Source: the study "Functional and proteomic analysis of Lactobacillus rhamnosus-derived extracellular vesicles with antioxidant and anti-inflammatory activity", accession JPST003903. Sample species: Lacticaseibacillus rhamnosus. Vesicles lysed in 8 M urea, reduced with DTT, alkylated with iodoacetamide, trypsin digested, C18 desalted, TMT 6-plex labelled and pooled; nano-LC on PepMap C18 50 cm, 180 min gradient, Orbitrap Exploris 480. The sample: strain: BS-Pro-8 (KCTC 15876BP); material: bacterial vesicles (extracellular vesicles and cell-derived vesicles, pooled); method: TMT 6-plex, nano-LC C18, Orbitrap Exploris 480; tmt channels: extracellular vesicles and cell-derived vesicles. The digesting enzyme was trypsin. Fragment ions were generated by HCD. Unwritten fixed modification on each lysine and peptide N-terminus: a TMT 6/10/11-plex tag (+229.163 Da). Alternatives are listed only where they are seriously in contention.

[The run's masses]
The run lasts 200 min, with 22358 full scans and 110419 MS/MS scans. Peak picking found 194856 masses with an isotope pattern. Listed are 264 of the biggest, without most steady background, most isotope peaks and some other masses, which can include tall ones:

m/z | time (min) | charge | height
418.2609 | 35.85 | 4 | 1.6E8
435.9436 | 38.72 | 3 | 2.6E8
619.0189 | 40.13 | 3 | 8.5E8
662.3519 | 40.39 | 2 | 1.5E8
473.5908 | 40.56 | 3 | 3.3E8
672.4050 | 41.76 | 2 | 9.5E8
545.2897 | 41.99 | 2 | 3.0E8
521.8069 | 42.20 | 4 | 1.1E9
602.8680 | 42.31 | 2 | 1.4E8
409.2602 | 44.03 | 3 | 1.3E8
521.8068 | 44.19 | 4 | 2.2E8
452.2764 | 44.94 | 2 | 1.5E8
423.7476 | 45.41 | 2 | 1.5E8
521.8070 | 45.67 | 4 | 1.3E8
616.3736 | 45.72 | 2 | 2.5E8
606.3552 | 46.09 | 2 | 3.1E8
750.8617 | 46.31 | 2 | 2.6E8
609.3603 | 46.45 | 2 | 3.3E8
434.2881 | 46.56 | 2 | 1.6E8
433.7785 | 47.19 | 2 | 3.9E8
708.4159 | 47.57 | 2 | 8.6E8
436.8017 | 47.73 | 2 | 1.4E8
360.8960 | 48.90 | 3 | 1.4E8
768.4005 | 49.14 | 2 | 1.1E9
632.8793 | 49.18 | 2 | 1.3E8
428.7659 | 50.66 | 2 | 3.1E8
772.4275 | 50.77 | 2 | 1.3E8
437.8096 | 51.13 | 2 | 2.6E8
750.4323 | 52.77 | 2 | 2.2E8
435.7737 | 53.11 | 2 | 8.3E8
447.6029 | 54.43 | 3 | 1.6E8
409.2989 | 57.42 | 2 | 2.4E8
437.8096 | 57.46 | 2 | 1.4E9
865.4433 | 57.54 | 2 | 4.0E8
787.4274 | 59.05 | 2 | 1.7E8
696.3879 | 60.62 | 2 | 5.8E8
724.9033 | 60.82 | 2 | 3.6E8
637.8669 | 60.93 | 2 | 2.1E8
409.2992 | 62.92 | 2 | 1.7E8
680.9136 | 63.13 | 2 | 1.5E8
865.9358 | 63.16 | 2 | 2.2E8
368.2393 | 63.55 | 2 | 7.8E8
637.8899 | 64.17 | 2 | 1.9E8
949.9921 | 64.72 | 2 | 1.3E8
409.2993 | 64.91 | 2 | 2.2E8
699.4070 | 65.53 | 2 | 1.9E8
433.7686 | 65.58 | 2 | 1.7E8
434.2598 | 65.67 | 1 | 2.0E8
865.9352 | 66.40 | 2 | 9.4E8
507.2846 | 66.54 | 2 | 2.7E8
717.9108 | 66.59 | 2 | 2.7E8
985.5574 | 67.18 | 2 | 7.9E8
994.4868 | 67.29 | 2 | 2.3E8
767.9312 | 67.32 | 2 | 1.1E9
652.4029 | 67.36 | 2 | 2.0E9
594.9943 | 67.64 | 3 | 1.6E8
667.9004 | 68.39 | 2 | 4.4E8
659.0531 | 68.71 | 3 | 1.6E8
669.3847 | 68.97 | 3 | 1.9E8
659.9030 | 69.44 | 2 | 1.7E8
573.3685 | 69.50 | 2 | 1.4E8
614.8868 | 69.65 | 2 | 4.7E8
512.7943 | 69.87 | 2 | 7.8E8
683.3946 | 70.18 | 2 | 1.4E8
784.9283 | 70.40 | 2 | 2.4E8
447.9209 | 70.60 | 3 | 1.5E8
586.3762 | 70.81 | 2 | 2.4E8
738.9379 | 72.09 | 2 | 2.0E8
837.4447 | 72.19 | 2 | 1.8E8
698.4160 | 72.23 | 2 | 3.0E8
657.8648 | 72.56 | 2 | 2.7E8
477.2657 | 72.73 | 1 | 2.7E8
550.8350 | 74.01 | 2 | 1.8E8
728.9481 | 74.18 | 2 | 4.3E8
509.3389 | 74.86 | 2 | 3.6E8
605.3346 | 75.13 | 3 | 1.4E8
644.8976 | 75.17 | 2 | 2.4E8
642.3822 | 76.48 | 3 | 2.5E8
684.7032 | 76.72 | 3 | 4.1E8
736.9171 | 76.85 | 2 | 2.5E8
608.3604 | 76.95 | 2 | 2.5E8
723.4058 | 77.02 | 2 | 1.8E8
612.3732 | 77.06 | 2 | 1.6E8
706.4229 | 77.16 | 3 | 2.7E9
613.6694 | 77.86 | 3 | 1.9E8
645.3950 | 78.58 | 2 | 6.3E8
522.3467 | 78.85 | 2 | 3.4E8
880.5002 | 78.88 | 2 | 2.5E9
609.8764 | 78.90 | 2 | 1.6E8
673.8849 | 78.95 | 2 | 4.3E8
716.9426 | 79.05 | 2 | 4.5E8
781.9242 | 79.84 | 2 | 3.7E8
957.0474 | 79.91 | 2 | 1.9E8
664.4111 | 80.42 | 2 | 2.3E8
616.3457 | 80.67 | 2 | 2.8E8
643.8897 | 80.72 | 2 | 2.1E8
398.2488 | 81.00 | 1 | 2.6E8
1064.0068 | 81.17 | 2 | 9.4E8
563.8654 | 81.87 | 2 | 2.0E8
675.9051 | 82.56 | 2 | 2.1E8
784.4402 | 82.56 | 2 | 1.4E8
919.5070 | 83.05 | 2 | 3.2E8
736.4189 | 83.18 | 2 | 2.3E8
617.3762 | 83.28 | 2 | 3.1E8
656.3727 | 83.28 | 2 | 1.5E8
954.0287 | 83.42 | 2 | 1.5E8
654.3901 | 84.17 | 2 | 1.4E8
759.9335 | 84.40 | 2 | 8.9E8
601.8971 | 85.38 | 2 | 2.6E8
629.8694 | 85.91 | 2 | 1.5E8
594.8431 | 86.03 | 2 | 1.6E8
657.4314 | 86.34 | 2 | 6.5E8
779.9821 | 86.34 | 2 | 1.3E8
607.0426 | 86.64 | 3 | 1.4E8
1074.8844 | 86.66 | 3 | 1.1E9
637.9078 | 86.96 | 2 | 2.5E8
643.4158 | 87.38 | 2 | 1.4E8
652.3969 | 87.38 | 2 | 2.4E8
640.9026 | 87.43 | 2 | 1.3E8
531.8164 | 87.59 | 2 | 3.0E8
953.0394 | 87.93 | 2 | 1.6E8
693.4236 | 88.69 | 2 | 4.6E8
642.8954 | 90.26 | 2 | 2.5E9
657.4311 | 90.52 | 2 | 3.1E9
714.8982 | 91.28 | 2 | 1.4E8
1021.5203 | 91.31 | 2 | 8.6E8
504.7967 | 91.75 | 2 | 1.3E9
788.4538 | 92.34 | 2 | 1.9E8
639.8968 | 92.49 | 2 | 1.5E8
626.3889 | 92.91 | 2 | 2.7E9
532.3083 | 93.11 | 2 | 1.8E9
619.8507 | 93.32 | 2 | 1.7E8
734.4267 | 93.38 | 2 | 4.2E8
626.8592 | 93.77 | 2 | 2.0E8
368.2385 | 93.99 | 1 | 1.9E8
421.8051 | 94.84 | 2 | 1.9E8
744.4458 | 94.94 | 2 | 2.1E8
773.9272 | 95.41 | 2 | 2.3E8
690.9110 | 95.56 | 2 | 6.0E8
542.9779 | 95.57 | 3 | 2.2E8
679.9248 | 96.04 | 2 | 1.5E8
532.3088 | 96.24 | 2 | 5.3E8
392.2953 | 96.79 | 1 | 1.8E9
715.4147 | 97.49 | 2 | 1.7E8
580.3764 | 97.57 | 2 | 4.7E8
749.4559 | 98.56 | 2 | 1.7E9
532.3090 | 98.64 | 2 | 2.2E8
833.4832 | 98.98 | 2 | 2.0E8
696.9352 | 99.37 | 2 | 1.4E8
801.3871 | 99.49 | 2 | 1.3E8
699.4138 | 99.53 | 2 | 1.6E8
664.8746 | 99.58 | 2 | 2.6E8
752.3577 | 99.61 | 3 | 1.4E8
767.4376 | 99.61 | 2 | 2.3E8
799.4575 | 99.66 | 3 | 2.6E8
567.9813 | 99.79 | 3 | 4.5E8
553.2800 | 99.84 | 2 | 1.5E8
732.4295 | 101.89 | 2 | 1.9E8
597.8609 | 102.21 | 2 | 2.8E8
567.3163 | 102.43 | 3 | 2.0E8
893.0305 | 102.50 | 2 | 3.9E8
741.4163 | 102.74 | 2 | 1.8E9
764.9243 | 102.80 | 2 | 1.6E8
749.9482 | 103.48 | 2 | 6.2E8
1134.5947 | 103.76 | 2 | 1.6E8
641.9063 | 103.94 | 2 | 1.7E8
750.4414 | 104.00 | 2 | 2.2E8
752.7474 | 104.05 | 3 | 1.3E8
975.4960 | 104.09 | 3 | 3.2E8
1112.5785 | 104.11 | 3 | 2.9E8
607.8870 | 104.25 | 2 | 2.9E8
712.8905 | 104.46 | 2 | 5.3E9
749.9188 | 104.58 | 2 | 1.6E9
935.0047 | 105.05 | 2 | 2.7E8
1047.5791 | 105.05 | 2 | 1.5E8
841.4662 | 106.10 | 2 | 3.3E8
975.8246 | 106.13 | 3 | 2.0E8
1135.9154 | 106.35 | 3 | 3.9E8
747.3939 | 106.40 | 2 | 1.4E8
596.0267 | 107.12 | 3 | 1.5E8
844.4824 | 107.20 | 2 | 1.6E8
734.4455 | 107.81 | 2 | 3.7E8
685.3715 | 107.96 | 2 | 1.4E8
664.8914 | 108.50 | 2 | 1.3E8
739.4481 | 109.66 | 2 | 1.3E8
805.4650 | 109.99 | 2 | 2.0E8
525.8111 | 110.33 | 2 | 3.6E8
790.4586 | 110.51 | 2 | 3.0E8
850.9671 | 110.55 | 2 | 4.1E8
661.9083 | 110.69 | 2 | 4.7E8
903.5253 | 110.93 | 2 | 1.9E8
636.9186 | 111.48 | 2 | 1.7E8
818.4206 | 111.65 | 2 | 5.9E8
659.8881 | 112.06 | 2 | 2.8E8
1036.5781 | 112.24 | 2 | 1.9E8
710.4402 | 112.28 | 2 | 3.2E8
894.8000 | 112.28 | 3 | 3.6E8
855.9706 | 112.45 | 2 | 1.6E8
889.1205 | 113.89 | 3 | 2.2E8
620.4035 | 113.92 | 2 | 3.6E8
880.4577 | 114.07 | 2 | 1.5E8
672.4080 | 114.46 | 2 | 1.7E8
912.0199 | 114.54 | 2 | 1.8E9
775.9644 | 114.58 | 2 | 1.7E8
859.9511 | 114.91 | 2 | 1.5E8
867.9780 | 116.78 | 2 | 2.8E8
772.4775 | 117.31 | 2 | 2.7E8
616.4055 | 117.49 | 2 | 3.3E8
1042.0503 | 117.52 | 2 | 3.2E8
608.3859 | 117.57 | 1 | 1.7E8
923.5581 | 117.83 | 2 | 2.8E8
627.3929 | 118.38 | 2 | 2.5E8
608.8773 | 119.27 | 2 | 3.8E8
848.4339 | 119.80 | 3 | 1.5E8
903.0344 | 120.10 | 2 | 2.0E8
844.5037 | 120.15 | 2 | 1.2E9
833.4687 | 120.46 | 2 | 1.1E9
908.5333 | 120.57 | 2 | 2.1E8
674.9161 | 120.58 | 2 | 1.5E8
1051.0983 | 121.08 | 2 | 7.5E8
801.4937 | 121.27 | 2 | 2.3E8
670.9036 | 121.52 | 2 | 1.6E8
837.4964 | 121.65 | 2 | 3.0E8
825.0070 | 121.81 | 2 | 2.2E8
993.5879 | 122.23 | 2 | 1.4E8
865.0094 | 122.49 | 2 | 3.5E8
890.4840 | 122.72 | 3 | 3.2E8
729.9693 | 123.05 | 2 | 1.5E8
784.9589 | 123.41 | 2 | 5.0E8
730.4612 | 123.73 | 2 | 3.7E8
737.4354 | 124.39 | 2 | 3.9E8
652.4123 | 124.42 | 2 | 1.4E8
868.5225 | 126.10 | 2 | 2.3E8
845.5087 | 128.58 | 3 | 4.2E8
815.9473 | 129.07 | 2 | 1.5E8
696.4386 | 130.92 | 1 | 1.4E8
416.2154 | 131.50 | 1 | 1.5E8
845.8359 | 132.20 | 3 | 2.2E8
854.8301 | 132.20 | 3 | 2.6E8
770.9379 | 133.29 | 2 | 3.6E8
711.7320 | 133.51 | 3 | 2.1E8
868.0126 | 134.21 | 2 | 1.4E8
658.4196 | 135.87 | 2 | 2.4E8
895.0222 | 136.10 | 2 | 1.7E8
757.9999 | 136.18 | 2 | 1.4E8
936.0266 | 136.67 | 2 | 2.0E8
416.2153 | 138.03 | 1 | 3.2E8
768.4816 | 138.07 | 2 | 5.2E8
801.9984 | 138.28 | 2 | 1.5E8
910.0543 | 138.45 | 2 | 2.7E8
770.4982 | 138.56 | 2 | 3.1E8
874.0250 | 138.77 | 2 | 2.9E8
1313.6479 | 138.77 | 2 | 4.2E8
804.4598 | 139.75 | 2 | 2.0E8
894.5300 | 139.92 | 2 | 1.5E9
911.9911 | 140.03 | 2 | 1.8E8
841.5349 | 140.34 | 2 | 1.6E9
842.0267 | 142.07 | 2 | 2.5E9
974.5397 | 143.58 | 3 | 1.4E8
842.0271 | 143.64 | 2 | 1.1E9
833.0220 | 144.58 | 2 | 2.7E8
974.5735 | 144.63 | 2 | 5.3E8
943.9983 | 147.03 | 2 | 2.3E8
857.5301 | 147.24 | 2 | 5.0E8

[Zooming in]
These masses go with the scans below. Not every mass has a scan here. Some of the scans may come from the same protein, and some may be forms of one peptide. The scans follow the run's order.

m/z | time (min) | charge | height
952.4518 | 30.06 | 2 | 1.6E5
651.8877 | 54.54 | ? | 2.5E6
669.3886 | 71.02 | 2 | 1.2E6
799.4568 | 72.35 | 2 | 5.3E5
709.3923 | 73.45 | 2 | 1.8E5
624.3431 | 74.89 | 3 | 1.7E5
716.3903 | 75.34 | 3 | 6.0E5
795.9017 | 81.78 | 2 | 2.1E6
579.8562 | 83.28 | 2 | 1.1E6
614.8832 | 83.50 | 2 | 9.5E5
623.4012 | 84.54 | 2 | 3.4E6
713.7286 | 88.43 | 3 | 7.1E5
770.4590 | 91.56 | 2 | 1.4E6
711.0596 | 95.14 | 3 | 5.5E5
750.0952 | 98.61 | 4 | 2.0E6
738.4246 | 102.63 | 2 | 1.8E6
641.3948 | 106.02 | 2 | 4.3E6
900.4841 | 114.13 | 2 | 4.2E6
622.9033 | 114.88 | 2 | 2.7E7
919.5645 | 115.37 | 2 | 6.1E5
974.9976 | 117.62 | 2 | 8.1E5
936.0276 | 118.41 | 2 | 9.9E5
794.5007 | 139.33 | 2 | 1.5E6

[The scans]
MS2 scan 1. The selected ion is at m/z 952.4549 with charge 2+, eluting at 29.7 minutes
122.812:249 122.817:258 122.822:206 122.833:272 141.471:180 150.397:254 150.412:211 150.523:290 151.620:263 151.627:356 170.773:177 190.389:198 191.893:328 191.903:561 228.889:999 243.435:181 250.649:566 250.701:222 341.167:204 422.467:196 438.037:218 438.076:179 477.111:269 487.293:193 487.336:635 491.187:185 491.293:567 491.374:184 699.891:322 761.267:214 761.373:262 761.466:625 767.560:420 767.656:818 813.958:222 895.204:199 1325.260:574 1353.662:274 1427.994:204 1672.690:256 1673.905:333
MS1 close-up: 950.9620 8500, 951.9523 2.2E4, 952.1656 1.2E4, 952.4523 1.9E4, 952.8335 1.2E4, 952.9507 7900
Peaks accounted for: -
Possible sequences: unknown

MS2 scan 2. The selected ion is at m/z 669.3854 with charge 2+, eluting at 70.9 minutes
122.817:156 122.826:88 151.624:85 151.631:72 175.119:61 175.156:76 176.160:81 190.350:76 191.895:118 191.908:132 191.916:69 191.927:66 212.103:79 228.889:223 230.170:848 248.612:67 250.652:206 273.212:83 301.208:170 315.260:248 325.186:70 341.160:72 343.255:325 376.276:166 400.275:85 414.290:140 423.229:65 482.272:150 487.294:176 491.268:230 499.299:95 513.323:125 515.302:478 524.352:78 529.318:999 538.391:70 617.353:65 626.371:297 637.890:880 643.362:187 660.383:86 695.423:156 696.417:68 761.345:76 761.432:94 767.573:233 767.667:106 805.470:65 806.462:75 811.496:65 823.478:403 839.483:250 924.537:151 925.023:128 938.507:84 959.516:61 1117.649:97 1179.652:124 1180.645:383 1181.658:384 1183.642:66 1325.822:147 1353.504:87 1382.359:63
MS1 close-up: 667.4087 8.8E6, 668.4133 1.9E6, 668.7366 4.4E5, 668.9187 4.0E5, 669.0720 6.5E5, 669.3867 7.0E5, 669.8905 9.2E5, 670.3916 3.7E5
Peaks accounted for:
175.119 y1
230.170 intact tag
273.212 a1
301.208 b1
325.186 internal QPV
400.275 b2
482.272 y4-NH3
499.299 y4
515.302 b3
643.362 b4
660.383 parent-H2O 2+
695.423 y6
823.478 y7
839.483 b6
938.507 y8
Possible sequences:
1. AVDQPVPNLR (0.90)
From: Homoserine kinase (thrB, A0AB74ICM6)

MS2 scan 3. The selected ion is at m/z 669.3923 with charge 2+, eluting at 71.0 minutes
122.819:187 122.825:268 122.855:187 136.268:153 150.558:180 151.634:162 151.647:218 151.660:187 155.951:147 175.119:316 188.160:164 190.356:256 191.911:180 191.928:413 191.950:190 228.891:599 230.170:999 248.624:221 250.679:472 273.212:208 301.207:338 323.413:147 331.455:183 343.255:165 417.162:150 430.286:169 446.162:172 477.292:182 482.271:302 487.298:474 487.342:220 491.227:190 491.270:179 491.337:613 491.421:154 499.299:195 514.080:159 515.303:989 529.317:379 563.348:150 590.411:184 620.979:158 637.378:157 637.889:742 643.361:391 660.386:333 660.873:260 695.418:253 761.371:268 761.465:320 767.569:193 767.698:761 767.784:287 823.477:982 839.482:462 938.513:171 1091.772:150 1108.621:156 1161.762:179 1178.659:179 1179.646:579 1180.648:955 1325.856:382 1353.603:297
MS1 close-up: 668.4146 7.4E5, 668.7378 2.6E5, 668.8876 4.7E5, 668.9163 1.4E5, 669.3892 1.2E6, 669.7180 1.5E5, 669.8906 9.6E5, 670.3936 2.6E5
Same precursor as scan 2 and at about the same time. The peaks in common include that scan's b3, b4, b6, y1, y4, y6, y7 and y8.
Peaks accounted for:
175.119 y1
230.170 intact tag
273.212 a1
301.207 b1
482.271 y4-NH3
499.299 y4
515.303 b3
643.361 b4
660.386 parent-H2O 2+
660.873 parent-NH3 2+
695.418 y6
823.477 y7
839.482 b6
938.513 y8
Possible sequences:
1. AVDQPVPNLR (0.99)
From: Homoserine kinase (thrB, A0AB74ICM6)

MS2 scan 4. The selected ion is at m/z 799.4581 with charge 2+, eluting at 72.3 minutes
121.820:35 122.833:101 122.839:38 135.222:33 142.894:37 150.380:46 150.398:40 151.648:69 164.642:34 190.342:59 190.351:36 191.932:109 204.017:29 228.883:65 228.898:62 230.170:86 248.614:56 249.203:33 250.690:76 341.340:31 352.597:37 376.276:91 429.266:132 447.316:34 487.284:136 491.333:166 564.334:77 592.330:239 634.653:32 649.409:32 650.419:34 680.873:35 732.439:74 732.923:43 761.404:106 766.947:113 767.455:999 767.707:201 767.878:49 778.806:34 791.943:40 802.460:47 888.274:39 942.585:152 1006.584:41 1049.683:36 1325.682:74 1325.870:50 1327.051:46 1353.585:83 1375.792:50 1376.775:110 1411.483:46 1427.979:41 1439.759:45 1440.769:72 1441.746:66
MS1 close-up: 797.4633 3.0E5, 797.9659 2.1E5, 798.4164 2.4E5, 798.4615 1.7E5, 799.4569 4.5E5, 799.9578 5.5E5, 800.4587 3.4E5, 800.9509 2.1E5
Peaks accounted for:
230.170 intact tag
376.276 y1
429.266 b3
447.316 y2
564.334 a4
592.330 b4
649.409 y4
767.455 parent-CH4SO 2+
802.460 b6
942.585 y7-CH4SO
1006.584 y7
Possible sequences:
1. GAAYPLM[+15.9949]TTAK (0.90)
From: XRE family transcriptional regulator (E6L36_09310, A0AB74IDC4)

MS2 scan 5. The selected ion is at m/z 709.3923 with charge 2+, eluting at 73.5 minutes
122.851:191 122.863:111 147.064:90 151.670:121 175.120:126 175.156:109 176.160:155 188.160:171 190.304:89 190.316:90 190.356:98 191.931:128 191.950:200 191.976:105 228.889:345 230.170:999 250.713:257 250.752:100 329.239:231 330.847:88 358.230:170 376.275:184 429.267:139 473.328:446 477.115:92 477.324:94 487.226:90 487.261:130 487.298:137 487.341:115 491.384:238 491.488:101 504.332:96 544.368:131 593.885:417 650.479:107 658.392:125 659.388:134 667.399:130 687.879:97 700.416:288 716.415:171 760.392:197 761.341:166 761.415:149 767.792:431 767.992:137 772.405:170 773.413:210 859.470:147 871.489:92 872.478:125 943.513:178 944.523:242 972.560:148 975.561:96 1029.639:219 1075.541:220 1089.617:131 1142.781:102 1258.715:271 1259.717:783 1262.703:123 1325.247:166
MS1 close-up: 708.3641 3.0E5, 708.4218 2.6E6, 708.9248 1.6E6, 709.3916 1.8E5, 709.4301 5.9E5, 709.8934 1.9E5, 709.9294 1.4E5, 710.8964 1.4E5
Peaks accounted for:
175.120 y1
230.170 intact tag
658.392 b4
760.392 y7
859.470 b6
972.560 b7
1075.541 y10
Possible sequences:
1. ITVDSNIPSSR (0.50)
From: Homoserine kinase (thrB, A0AB74ICM6), if the peptide is right

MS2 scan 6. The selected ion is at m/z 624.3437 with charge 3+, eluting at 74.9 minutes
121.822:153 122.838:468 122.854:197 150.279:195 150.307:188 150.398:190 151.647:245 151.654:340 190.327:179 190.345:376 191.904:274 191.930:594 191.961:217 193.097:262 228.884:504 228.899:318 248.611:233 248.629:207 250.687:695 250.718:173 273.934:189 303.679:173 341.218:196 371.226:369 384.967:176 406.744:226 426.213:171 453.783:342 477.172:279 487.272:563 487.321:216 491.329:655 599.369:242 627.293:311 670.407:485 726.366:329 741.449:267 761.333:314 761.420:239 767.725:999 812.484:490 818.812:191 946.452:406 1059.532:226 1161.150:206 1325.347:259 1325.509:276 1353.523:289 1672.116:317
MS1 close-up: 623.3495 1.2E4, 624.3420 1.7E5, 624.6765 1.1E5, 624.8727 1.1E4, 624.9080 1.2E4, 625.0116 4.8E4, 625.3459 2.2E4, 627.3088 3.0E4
Peaks accounted for:
599.369 b3
670.407 b4
741.449 b5
812.484 b6
Possible sequences:
1. QLQAAASQQWPAWR isolated at M+1 (0.30)
From: Homoserine kinase (thrB, A0AB74ICM6), if the peptide is right

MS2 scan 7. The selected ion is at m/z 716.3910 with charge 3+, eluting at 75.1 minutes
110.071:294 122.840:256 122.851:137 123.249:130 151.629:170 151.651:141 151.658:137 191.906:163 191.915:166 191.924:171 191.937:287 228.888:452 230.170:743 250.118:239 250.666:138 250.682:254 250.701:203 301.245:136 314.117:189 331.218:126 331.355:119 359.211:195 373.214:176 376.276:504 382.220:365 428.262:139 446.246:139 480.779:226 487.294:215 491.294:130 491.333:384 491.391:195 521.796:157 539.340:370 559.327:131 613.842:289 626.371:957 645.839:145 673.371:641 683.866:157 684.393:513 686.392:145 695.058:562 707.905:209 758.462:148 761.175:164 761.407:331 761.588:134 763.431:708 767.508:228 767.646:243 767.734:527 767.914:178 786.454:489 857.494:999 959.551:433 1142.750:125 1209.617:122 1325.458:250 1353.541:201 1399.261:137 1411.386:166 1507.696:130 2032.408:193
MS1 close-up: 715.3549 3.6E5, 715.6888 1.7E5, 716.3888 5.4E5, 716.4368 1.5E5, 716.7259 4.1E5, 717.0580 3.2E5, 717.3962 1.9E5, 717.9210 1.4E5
Peaks accounted for:
110.071 imm(H)
230.170 intact tag
331.218 a1
359.211 b1
373.214 y4-H2O 2+
376.276 y1
382.220 y4 2+
539.340 y2
559.327 b3
613.842 y9-CH4SO 2+
626.371 y3
645.839 y9 2+
673.371 b4
695.058 parent-CH4SO 3+
758.462 a5
761.407 b12 2+
763.431 y4
786.454 b5
857.494 b6
959.551 y6
Possible sequences:
1. EISNIAPSM[+15.9949]PVHSYK (0.95)
From: XRE family transcriptional regulator (E6L36_09310, A0AB74IDC4)

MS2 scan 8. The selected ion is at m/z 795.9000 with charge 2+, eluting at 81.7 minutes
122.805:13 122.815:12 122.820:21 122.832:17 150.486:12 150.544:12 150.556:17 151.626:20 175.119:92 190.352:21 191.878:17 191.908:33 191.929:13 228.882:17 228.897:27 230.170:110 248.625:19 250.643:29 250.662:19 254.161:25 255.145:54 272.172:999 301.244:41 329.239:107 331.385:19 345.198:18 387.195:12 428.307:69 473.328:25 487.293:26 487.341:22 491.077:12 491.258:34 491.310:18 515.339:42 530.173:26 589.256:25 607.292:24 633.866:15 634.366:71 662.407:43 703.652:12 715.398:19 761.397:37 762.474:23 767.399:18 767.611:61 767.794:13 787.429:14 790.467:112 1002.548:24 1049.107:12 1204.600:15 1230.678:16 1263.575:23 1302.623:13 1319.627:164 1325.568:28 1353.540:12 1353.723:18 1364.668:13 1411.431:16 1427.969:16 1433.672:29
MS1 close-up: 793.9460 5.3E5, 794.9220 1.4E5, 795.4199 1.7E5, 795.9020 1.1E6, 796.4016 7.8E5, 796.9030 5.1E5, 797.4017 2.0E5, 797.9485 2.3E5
Peaks accounted for:
175.119 y1
230.170 intact tag
254.161 y2-H2O
255.145 y2-NH3
272.172 y2
301.244 a1
329.239 b1
387.195 y3
428.307 b2
487.341 a3
515.339 b3
530.173 internal PDSDD
589.256 y5
662.407 b4
762.474 a5
790.467 b5
1002.548 b7
1204.600 b9
1319.627 b10
Possible sequences:
1. VVSFQPDSDDPR (0.99)
From: XRE family transcriptional regulator (E6L36_09310, A0AB74IDC4)

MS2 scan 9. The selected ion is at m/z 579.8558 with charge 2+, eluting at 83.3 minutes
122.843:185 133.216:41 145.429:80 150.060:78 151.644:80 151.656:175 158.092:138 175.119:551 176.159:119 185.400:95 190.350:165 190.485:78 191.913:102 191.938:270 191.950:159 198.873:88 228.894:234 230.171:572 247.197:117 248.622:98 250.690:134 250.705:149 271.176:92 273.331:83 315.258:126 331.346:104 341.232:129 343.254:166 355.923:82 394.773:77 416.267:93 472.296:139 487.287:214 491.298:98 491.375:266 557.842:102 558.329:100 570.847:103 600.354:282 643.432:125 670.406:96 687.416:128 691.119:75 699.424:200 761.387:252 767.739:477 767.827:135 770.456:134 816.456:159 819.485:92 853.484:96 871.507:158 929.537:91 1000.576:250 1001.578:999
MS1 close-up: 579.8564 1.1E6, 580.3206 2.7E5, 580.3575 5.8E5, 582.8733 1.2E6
Peaks accounted for:
158.092 y1-NH3
175.119 y1
230.171 intact tag
271.176 y2-NH3
315.258 a1
343.254 b1
472.296 b2
570.847 parent-H2O 2+
600.354 b3
687.416 y6
699.424 b4
770.456 b5
816.456 y7
871.507 b6
Possible sequences:
1. LEQVATLR (0.99)
From: Polyprenyl synthetase family protein (E6L36_03870, A0A508Z010)

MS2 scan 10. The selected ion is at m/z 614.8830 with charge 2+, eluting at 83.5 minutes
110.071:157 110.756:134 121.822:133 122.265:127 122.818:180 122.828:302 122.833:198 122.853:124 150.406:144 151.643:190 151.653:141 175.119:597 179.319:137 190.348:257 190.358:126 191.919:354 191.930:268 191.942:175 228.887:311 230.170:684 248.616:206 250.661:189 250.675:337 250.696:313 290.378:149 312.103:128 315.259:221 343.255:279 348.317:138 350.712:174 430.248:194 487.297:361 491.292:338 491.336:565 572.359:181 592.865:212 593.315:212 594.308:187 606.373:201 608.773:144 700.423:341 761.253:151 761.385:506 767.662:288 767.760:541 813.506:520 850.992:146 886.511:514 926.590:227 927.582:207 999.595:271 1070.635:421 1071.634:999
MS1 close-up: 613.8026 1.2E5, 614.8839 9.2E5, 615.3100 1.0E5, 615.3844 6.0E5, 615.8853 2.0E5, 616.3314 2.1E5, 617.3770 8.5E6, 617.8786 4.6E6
Peaks accounted for:
175.119 y1
230.170 intact tag
315.259 a1
343.255 b1
572.359 b3
606.373 parent-NH3 2+
700.423 b4
813.506 b5
886.511 y7
926.590 b6
Possible sequences:
1. LTQQLLQR (0.80)
From: Polyprenyl synthetase family protein (E6L36_03870, A0A508Z010), if the peptide is right

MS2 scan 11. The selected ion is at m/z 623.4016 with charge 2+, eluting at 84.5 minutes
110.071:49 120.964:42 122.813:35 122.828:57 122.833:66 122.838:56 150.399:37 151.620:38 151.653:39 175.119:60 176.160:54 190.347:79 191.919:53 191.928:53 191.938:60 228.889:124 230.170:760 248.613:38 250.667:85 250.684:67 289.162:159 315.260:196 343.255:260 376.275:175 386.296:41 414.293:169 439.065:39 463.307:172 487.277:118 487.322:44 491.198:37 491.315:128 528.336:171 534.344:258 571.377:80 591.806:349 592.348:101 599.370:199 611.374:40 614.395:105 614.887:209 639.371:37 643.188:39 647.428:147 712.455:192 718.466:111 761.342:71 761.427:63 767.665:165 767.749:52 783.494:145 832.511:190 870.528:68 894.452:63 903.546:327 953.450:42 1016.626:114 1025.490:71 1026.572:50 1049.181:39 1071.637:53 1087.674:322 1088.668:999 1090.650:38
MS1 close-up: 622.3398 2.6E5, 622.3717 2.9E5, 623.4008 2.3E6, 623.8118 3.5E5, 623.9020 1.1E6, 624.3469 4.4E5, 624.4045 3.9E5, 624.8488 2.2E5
Peaks accounted for:
230.170 intact tag
315.260 a1
343.255 b1
376.275 y1
386.296 a2
414.293 b2
463.307 y2
528.336 b3
534.344 y3
571.377 a4
599.370 b4
614.395 parent-H2O 2+
614.887 parent-NH3 2+
647.428 y4
712.455 b5
718.466 y5
783.494 b6
832.511 y6
870.528 b7
903.546 y7
Possible sequences:
1. LANALASK (0.99)
From: Metal ABC transporter substrate-binding protein (CYJ91_12530, A0AAP8LV06)

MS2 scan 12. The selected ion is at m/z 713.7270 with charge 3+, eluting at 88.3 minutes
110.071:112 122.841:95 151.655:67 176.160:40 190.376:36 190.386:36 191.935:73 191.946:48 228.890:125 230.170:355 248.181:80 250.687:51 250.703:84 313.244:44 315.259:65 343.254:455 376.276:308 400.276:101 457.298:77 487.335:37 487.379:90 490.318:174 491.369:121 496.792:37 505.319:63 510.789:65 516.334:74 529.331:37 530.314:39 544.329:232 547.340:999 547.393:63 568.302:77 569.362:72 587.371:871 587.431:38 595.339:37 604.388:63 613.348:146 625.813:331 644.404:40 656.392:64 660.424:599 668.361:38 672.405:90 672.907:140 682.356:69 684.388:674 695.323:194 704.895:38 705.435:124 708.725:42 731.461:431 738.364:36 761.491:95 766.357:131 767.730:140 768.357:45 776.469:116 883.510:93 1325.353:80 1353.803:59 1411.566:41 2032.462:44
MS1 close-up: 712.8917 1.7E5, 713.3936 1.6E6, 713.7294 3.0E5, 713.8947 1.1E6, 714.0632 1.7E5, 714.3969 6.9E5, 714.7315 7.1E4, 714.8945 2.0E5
Peaks accounted for: -
Possible sequences: unidentified

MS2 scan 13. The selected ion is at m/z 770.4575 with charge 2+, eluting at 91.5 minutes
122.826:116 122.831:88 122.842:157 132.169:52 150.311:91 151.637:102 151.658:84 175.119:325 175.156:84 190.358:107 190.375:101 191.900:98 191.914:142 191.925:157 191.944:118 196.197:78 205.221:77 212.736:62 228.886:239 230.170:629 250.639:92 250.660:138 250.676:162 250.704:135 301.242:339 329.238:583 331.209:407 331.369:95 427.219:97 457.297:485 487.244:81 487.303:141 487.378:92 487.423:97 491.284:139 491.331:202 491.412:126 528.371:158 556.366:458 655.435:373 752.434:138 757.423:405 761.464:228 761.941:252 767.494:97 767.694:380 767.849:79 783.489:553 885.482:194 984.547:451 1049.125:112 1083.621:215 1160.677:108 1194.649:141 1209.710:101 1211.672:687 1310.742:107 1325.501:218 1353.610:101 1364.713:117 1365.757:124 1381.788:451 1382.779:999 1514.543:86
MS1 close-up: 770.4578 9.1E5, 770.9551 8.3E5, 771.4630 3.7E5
Peaks accounted for:
175.119 y1
230.170 intact tag
301.242 a1
329.238 b1
331.209 y3
427.219 internal PSIE
457.297 b2
528.371 a3
556.366 b3
655.435 b4
757.423 y7
761.941 parent-NH3 2+
783.489 b5
885.482 y8
984.547 y9
1083.621 y10
1194.649 y11-NH3
1209.710 b9
1211.672 y11
Possible sequences:
1. VQVVQPSIEGVR (0.99)
From: Homoserine kinase (thrB, A0AB74ICM6)

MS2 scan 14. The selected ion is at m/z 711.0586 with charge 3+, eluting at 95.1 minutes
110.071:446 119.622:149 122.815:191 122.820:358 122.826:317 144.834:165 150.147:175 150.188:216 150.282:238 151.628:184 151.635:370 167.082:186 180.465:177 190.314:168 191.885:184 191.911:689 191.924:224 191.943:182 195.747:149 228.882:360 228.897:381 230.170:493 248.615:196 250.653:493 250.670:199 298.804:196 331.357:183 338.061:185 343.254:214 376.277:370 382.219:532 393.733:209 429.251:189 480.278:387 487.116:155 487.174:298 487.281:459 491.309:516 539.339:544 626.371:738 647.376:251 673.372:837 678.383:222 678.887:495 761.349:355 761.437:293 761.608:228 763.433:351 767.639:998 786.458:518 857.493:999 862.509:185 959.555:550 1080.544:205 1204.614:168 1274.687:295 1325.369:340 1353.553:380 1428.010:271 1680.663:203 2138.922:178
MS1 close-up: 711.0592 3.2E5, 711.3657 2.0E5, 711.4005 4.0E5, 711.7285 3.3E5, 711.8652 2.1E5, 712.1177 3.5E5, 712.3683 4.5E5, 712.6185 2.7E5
Compared with scan 7, the neutral mass is about 16.00 Da lighter. Shared peaks include scan 7's b5, b6, y1, y2, y3, y4, y4 2+ and y6.
Peaks accounted for:
110.071 imm(H)
230.170 intact tag
376.277 y1
382.219 y4 2+
480.278 y6 2+
539.339 y2
626.371 y3
673.372 b4
763.433 y4
786.458 b5
857.493 b6
862.509 y5
959.555 y6
1274.687 y9
Possible sequences:
1. EISNIAPSMPVHSYK (0.95)
From: XRE family transcriptional regulator (E6L36_09310, A0AB74IDC4)

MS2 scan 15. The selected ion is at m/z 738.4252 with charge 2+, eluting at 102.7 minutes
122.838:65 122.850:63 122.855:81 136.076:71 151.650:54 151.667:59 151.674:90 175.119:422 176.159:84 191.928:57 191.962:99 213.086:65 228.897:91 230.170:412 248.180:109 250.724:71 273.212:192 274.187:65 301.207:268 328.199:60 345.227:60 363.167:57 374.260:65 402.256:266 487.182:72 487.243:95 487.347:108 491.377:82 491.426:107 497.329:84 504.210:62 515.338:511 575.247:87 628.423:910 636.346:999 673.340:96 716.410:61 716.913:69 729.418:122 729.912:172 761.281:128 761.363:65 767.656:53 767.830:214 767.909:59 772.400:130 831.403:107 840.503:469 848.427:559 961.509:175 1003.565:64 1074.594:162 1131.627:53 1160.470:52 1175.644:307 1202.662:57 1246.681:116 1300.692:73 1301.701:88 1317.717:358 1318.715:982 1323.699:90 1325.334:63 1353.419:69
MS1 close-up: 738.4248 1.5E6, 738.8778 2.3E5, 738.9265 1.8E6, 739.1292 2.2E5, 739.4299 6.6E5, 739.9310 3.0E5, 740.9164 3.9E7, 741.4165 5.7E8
Peaks accounted for:
136.076 imm(Y)
175.119 y1
213.086 internal PD
230.170 intact tag
273.212 a1
274.187 y2
301.207 b1
328.199 y3-NH3
345.227 y3
363.167 internal YQA
374.260 a2
402.256 b2
487.347 a3
497.329 b3-H2O
504.210 internal PDYQ
515.338 b3
575.247 internal PDYQA
628.423 b4
636.346 y5
729.418 parent-H2O 2+
729.912 parent-NH3 2+
831.403 y7-NH3
840.503 b6
848.427 y7
961.509 y8
1003.565 b7
1074.594 y9
1131.627 b8
1175.644 y10
1202.662 b9
Possible sequences:
1. ATLIPDYQAVR (0.99)
From: Homoserine kinase (thrB, A0AB74ICM6)

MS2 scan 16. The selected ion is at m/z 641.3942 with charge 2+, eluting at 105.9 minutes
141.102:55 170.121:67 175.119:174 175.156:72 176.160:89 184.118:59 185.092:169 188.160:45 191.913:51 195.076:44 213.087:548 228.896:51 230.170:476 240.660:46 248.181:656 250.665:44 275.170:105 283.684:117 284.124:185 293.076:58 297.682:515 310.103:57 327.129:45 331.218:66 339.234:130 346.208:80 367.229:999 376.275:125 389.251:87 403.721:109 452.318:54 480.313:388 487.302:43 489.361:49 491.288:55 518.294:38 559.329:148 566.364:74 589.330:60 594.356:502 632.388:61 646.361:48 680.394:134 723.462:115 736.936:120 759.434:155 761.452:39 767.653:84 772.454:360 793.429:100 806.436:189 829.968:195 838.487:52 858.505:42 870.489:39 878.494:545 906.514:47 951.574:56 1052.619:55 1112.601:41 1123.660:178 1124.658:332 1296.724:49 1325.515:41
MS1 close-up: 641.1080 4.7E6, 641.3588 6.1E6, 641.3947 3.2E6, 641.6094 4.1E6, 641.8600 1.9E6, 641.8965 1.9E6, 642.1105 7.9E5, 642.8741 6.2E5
Peaks accounted for:
230.170 intact tag
331.218 b1
376.275 y1
489.361 y2
559.329 b3
632.388 parent-H2O 2+
646.361 b4
723.462 y4
793.429 b5
838.487 y5
906.514 b6
951.574 y6
Possible sequences:
1. TIDSFIK (0.90)
From: Metal ABC transporter substrate-binding protein (CYJ91_12530, A0AAP8LV06)

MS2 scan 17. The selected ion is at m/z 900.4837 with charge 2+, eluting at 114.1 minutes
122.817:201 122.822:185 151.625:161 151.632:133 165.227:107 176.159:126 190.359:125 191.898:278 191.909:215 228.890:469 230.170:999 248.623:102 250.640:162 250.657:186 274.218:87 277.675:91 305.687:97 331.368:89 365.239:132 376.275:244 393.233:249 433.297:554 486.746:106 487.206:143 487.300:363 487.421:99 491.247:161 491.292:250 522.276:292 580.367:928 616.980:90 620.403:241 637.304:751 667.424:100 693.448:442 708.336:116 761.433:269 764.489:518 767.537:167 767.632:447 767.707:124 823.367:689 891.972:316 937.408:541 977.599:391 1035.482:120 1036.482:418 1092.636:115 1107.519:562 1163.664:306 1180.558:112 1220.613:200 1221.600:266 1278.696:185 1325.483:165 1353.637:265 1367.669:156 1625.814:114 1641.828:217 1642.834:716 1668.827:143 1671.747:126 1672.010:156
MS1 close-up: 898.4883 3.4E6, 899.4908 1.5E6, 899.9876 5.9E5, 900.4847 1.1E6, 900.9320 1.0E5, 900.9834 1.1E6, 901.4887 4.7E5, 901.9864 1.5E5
Peaks accounted for:
230.170 intact tag
365.239 a1
376.275 y1
393.233 b1
433.297 y2
522.276 b2
580.367 y3
637.304 b3
693.448 y4
708.336 b4
764.489 y5
823.367 b5
891.972 parent-NH3 2+
937.408 b6
977.599 y7
1036.482 b7
1092.636 y8
1107.519 b8
1163.664 y9
1220.613 b9
1278.696 y10
1367.669 b10
Possible sequences:
1. YEDADNVAIFGK (0.99)
From: XRE family transcriptional regulator (E6L36_09310, A0AB74IDC4)

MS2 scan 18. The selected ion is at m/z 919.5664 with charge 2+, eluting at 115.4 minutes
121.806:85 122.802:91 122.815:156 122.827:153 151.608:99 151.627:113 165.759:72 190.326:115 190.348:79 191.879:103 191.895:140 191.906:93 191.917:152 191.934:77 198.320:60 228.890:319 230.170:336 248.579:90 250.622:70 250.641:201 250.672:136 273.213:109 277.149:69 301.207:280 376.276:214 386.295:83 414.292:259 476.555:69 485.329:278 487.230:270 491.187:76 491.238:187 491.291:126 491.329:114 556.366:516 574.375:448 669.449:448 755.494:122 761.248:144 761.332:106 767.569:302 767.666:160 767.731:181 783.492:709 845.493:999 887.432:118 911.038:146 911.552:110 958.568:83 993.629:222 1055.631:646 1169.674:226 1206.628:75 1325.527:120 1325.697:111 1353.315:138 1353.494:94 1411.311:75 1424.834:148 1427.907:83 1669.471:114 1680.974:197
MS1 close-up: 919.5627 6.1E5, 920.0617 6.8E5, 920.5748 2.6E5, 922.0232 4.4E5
Peaks accounted for:
230.170 intact tag
273.213 a1
301.207 b1
376.276 y1
386.295 a2
414.292 b2
485.329 b3
556.366 b4
574.375 y3
669.449 b5
755.494 a6
783.492 b6
845.493 y6
958.568 y7
993.629 b8
1055.631 y8
1169.674 y9
1424.834 y12
Possible sequences:
1. AIAALNPLPSSPTK (0.99)
From: Polyprenyl synthetase family protein (E6L36_03870, A0A508Z010)

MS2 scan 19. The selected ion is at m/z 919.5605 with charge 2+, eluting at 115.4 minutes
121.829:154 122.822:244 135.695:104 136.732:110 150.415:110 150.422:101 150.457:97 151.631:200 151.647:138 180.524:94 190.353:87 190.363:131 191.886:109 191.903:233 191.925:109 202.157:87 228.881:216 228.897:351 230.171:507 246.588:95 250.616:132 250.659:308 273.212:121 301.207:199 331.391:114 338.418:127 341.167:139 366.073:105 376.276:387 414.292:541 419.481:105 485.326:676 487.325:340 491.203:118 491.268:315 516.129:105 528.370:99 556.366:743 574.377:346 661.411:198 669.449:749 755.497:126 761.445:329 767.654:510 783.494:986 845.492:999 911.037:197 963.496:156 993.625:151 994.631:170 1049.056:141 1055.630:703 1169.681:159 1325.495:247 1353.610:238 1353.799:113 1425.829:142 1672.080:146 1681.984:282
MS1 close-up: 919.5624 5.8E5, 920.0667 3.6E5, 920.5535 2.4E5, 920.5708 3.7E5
Same precursor as scan 18 and at about the same time. Shared peaks include that scan's b5, b6, b8, y1, y3, y6, y8 and y9.
Peaks accounted for:
230.171 intact tag
273.212 a1
301.207 b1
376.276 y1
414.292 b2
485.326 b3
528.370 a4
556.366 b4
574.377 y3
661.411 y4
669.449 b5
755.497 a6
783.494 b6
845.492 y6
993.625 b8
994.631 b8 isotope
1055.630 y8
1169.681 y9
1353.799 y11
Possible sequences:
1. AIAALNPLPSSPTK (0.99)
From: Polyprenyl synthetase family protein (E6L36_03870, A0A508Z010)

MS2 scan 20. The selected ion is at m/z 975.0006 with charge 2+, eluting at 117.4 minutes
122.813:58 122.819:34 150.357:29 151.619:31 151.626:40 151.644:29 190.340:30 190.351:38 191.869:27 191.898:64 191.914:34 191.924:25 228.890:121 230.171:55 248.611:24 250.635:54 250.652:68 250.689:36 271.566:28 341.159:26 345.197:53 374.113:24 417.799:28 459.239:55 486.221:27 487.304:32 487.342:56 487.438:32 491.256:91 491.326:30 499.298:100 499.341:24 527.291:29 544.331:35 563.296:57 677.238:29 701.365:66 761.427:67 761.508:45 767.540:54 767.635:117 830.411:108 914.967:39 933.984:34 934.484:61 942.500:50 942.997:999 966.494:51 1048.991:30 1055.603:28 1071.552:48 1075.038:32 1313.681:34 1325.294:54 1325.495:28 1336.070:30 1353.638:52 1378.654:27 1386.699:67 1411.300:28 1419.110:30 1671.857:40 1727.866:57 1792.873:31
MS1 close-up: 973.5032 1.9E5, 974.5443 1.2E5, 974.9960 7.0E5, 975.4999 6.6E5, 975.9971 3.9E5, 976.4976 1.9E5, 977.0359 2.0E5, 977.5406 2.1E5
Peaks accounted for:
230.171 intact tag
345.197 b1
459.239 b2
499.298 y5-CH4SO
544.331 a3
563.296 y5
701.365 b4
830.411 b5
942.500 y9-CH4SO
942.997 parent-CH4SO 2+
966.494 parent-NH3 2+
1071.552 b7
1386.699 b10
Possible sequences:
1. DNLEEIQLSDAIM[+15.9949]GR (0.90)
From: XRE family transcriptional regulator (E6L36_09310, A0AB74IDC4)

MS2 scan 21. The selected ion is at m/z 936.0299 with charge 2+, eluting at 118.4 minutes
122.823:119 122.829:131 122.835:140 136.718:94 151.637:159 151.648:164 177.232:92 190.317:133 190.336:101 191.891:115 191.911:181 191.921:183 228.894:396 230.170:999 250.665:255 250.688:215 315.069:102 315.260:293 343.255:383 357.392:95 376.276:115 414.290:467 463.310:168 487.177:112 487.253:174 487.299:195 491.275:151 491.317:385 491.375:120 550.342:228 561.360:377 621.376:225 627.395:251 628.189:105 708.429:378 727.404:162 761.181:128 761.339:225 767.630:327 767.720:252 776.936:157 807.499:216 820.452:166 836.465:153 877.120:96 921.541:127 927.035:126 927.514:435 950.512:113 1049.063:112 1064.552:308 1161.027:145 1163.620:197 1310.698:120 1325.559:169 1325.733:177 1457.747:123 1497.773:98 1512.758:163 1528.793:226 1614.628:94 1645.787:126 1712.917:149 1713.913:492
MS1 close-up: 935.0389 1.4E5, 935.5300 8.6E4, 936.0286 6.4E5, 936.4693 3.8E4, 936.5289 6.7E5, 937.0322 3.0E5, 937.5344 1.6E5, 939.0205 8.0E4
Peaks accounted for:
230.170 intact tag
315.260 a1
343.255 b1
376.276 y1
414.290 b2
463.310 y2
550.342 y3
561.360 b3
621.376 y4
708.429 b4
807.499 b5
836.465 y6
921.541 b6
927.514 parent-NH3 2+
950.512 y7
1064.552 y8
1163.620 y9
1310.698 y10
1457.747 y11
1528.793 y12
Possible sequences:
1. IAFFVNNSQASSK (0.99)
From: Metal ABC transporter substrate-binding protein (CYJ91_12530, A0AAP8LV06)

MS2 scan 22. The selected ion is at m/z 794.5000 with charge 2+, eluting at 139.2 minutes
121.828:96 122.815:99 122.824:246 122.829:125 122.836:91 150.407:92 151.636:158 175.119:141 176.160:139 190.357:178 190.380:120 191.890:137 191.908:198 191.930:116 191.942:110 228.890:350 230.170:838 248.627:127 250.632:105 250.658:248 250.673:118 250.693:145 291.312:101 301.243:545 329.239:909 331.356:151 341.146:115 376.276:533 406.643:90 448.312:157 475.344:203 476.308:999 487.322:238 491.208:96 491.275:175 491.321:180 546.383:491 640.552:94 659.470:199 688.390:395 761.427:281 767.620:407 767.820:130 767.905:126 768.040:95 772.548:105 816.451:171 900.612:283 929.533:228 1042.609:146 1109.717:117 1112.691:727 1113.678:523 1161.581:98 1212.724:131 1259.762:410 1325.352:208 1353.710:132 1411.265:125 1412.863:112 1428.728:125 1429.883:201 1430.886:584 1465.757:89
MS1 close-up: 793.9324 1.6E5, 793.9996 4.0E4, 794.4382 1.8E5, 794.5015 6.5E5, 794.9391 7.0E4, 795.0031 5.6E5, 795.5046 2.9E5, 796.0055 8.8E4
Peaks accounted for:
230.170 intact tag
301.243 a1
329.239 b1
341.146 internal PDGA
376.276 y1
448.312 a2
475.344 y2
476.308 b2
546.383 y3
659.470 y4
688.390 b4
772.548 y5
816.451 b6
900.612 y7
929.533 b7
1042.609 b8
1112.691 y9
1212.724 b10
1259.762 y10
Possible sequences:
1. VFPDGALLAVK (0.99)
From: XRE family transcriptional regulator (E6L36_09310, A0AB74IDC4)

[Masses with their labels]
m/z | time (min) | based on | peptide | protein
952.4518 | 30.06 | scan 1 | unassigned | -
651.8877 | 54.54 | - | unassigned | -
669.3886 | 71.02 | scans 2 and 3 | AVDQPVPNLR | thrB
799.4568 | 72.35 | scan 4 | GAAYPLM[+15.9949]TTAK | XRE family transcriptional regulator (A0AB74IDC4)
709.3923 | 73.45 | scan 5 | ITVDSNIPSSR (uncertain) | thrB, if the peptide is right
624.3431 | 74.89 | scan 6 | QLQAAASQQWPAWR isolated at M+1 (only a guess) | thrB, if the peptide is right
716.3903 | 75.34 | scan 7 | EISNIAPSM[+15.9949]PVHSYK | XRE family transcriptional regulator (A0AB74IDC4)
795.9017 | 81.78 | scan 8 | VVSFQPDSDDPR | XRE family transcriptional regulator (A0AB74IDC4)
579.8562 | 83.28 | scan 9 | LEQVATLR | Polyprenyl synthetase family protein (A0A508Z010)
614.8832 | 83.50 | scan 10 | LTQQLLQR (uncertain) | Polyprenyl synthetase family protein (A0A508Z010), if the peptide is right
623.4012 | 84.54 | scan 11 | LANALASK | Metal ABC transporter substrate-binding protein (A0AAP8LV06)
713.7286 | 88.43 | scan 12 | unassigned | -
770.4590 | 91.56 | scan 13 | VQVVQPSIEGVR | thrB
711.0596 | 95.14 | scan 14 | EISNIAPSMPVHSYK | XRE family transcriptional regulator (A0AB74IDC4)
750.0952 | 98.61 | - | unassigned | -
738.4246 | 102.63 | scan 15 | ATLIPDYQAVR | thrB
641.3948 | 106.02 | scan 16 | TIDSFIK | Metal ABC transporter substrate-binding protein (A0AAP8LV06)
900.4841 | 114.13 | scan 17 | YEDADNVAIFGK | XRE family transcriptional regulator (A0AB74IDC4)
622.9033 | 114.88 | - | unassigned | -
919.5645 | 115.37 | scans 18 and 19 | AIAALNPLPSSPTK | Polyprenyl synthetase family protein (A0A508Z010)
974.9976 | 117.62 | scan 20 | DNLEEIQLSDAIM[+15.9949]GR | XRE family transcriptional regulator (A0AB74IDC4)
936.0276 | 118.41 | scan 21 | IAFFVNNSQASSK | Metal ABC transporter substrate-binding protein (A0AAP8LV06)
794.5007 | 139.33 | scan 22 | VFPDGALLAVK | XRE family transcriptional regulator (A0AB74IDC4)

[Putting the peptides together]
- Scans 2, 3, 13 and 15: 3 peptides of Homoserine kinase (thrB, A0AB74ICM6). These scans cover residues 65-74, 222-232 and 277-288 of its 292 residues. Scans 5 and 6 may belong here too.
- Scans 4, 7, 8, 14, 17, 20 and 22: 6 peptides of XRE family transcriptional regulator (E6L36_09310, A0AB74IDC4). These scans cover residues 38-48, 66-80, 100-114, 134-144, 177-188 and 196-207 of its 215 residues.
- Scans 9, 18 and 19: 2 peptides of Polyprenyl synthetase family protein (E6L36_03870, A0A508Z010). These scans cover residues 23-30 and 294-307 of its 322 residues. Scan 10 may belong here too.
- Scans 11, 16 and 21: 3 peptides of Metal ABC transporter substrate-binding protein (CYJ91_12530, A0AAP8LV06). These scans cover residues 139-146 and 238-257 of its 300 residues.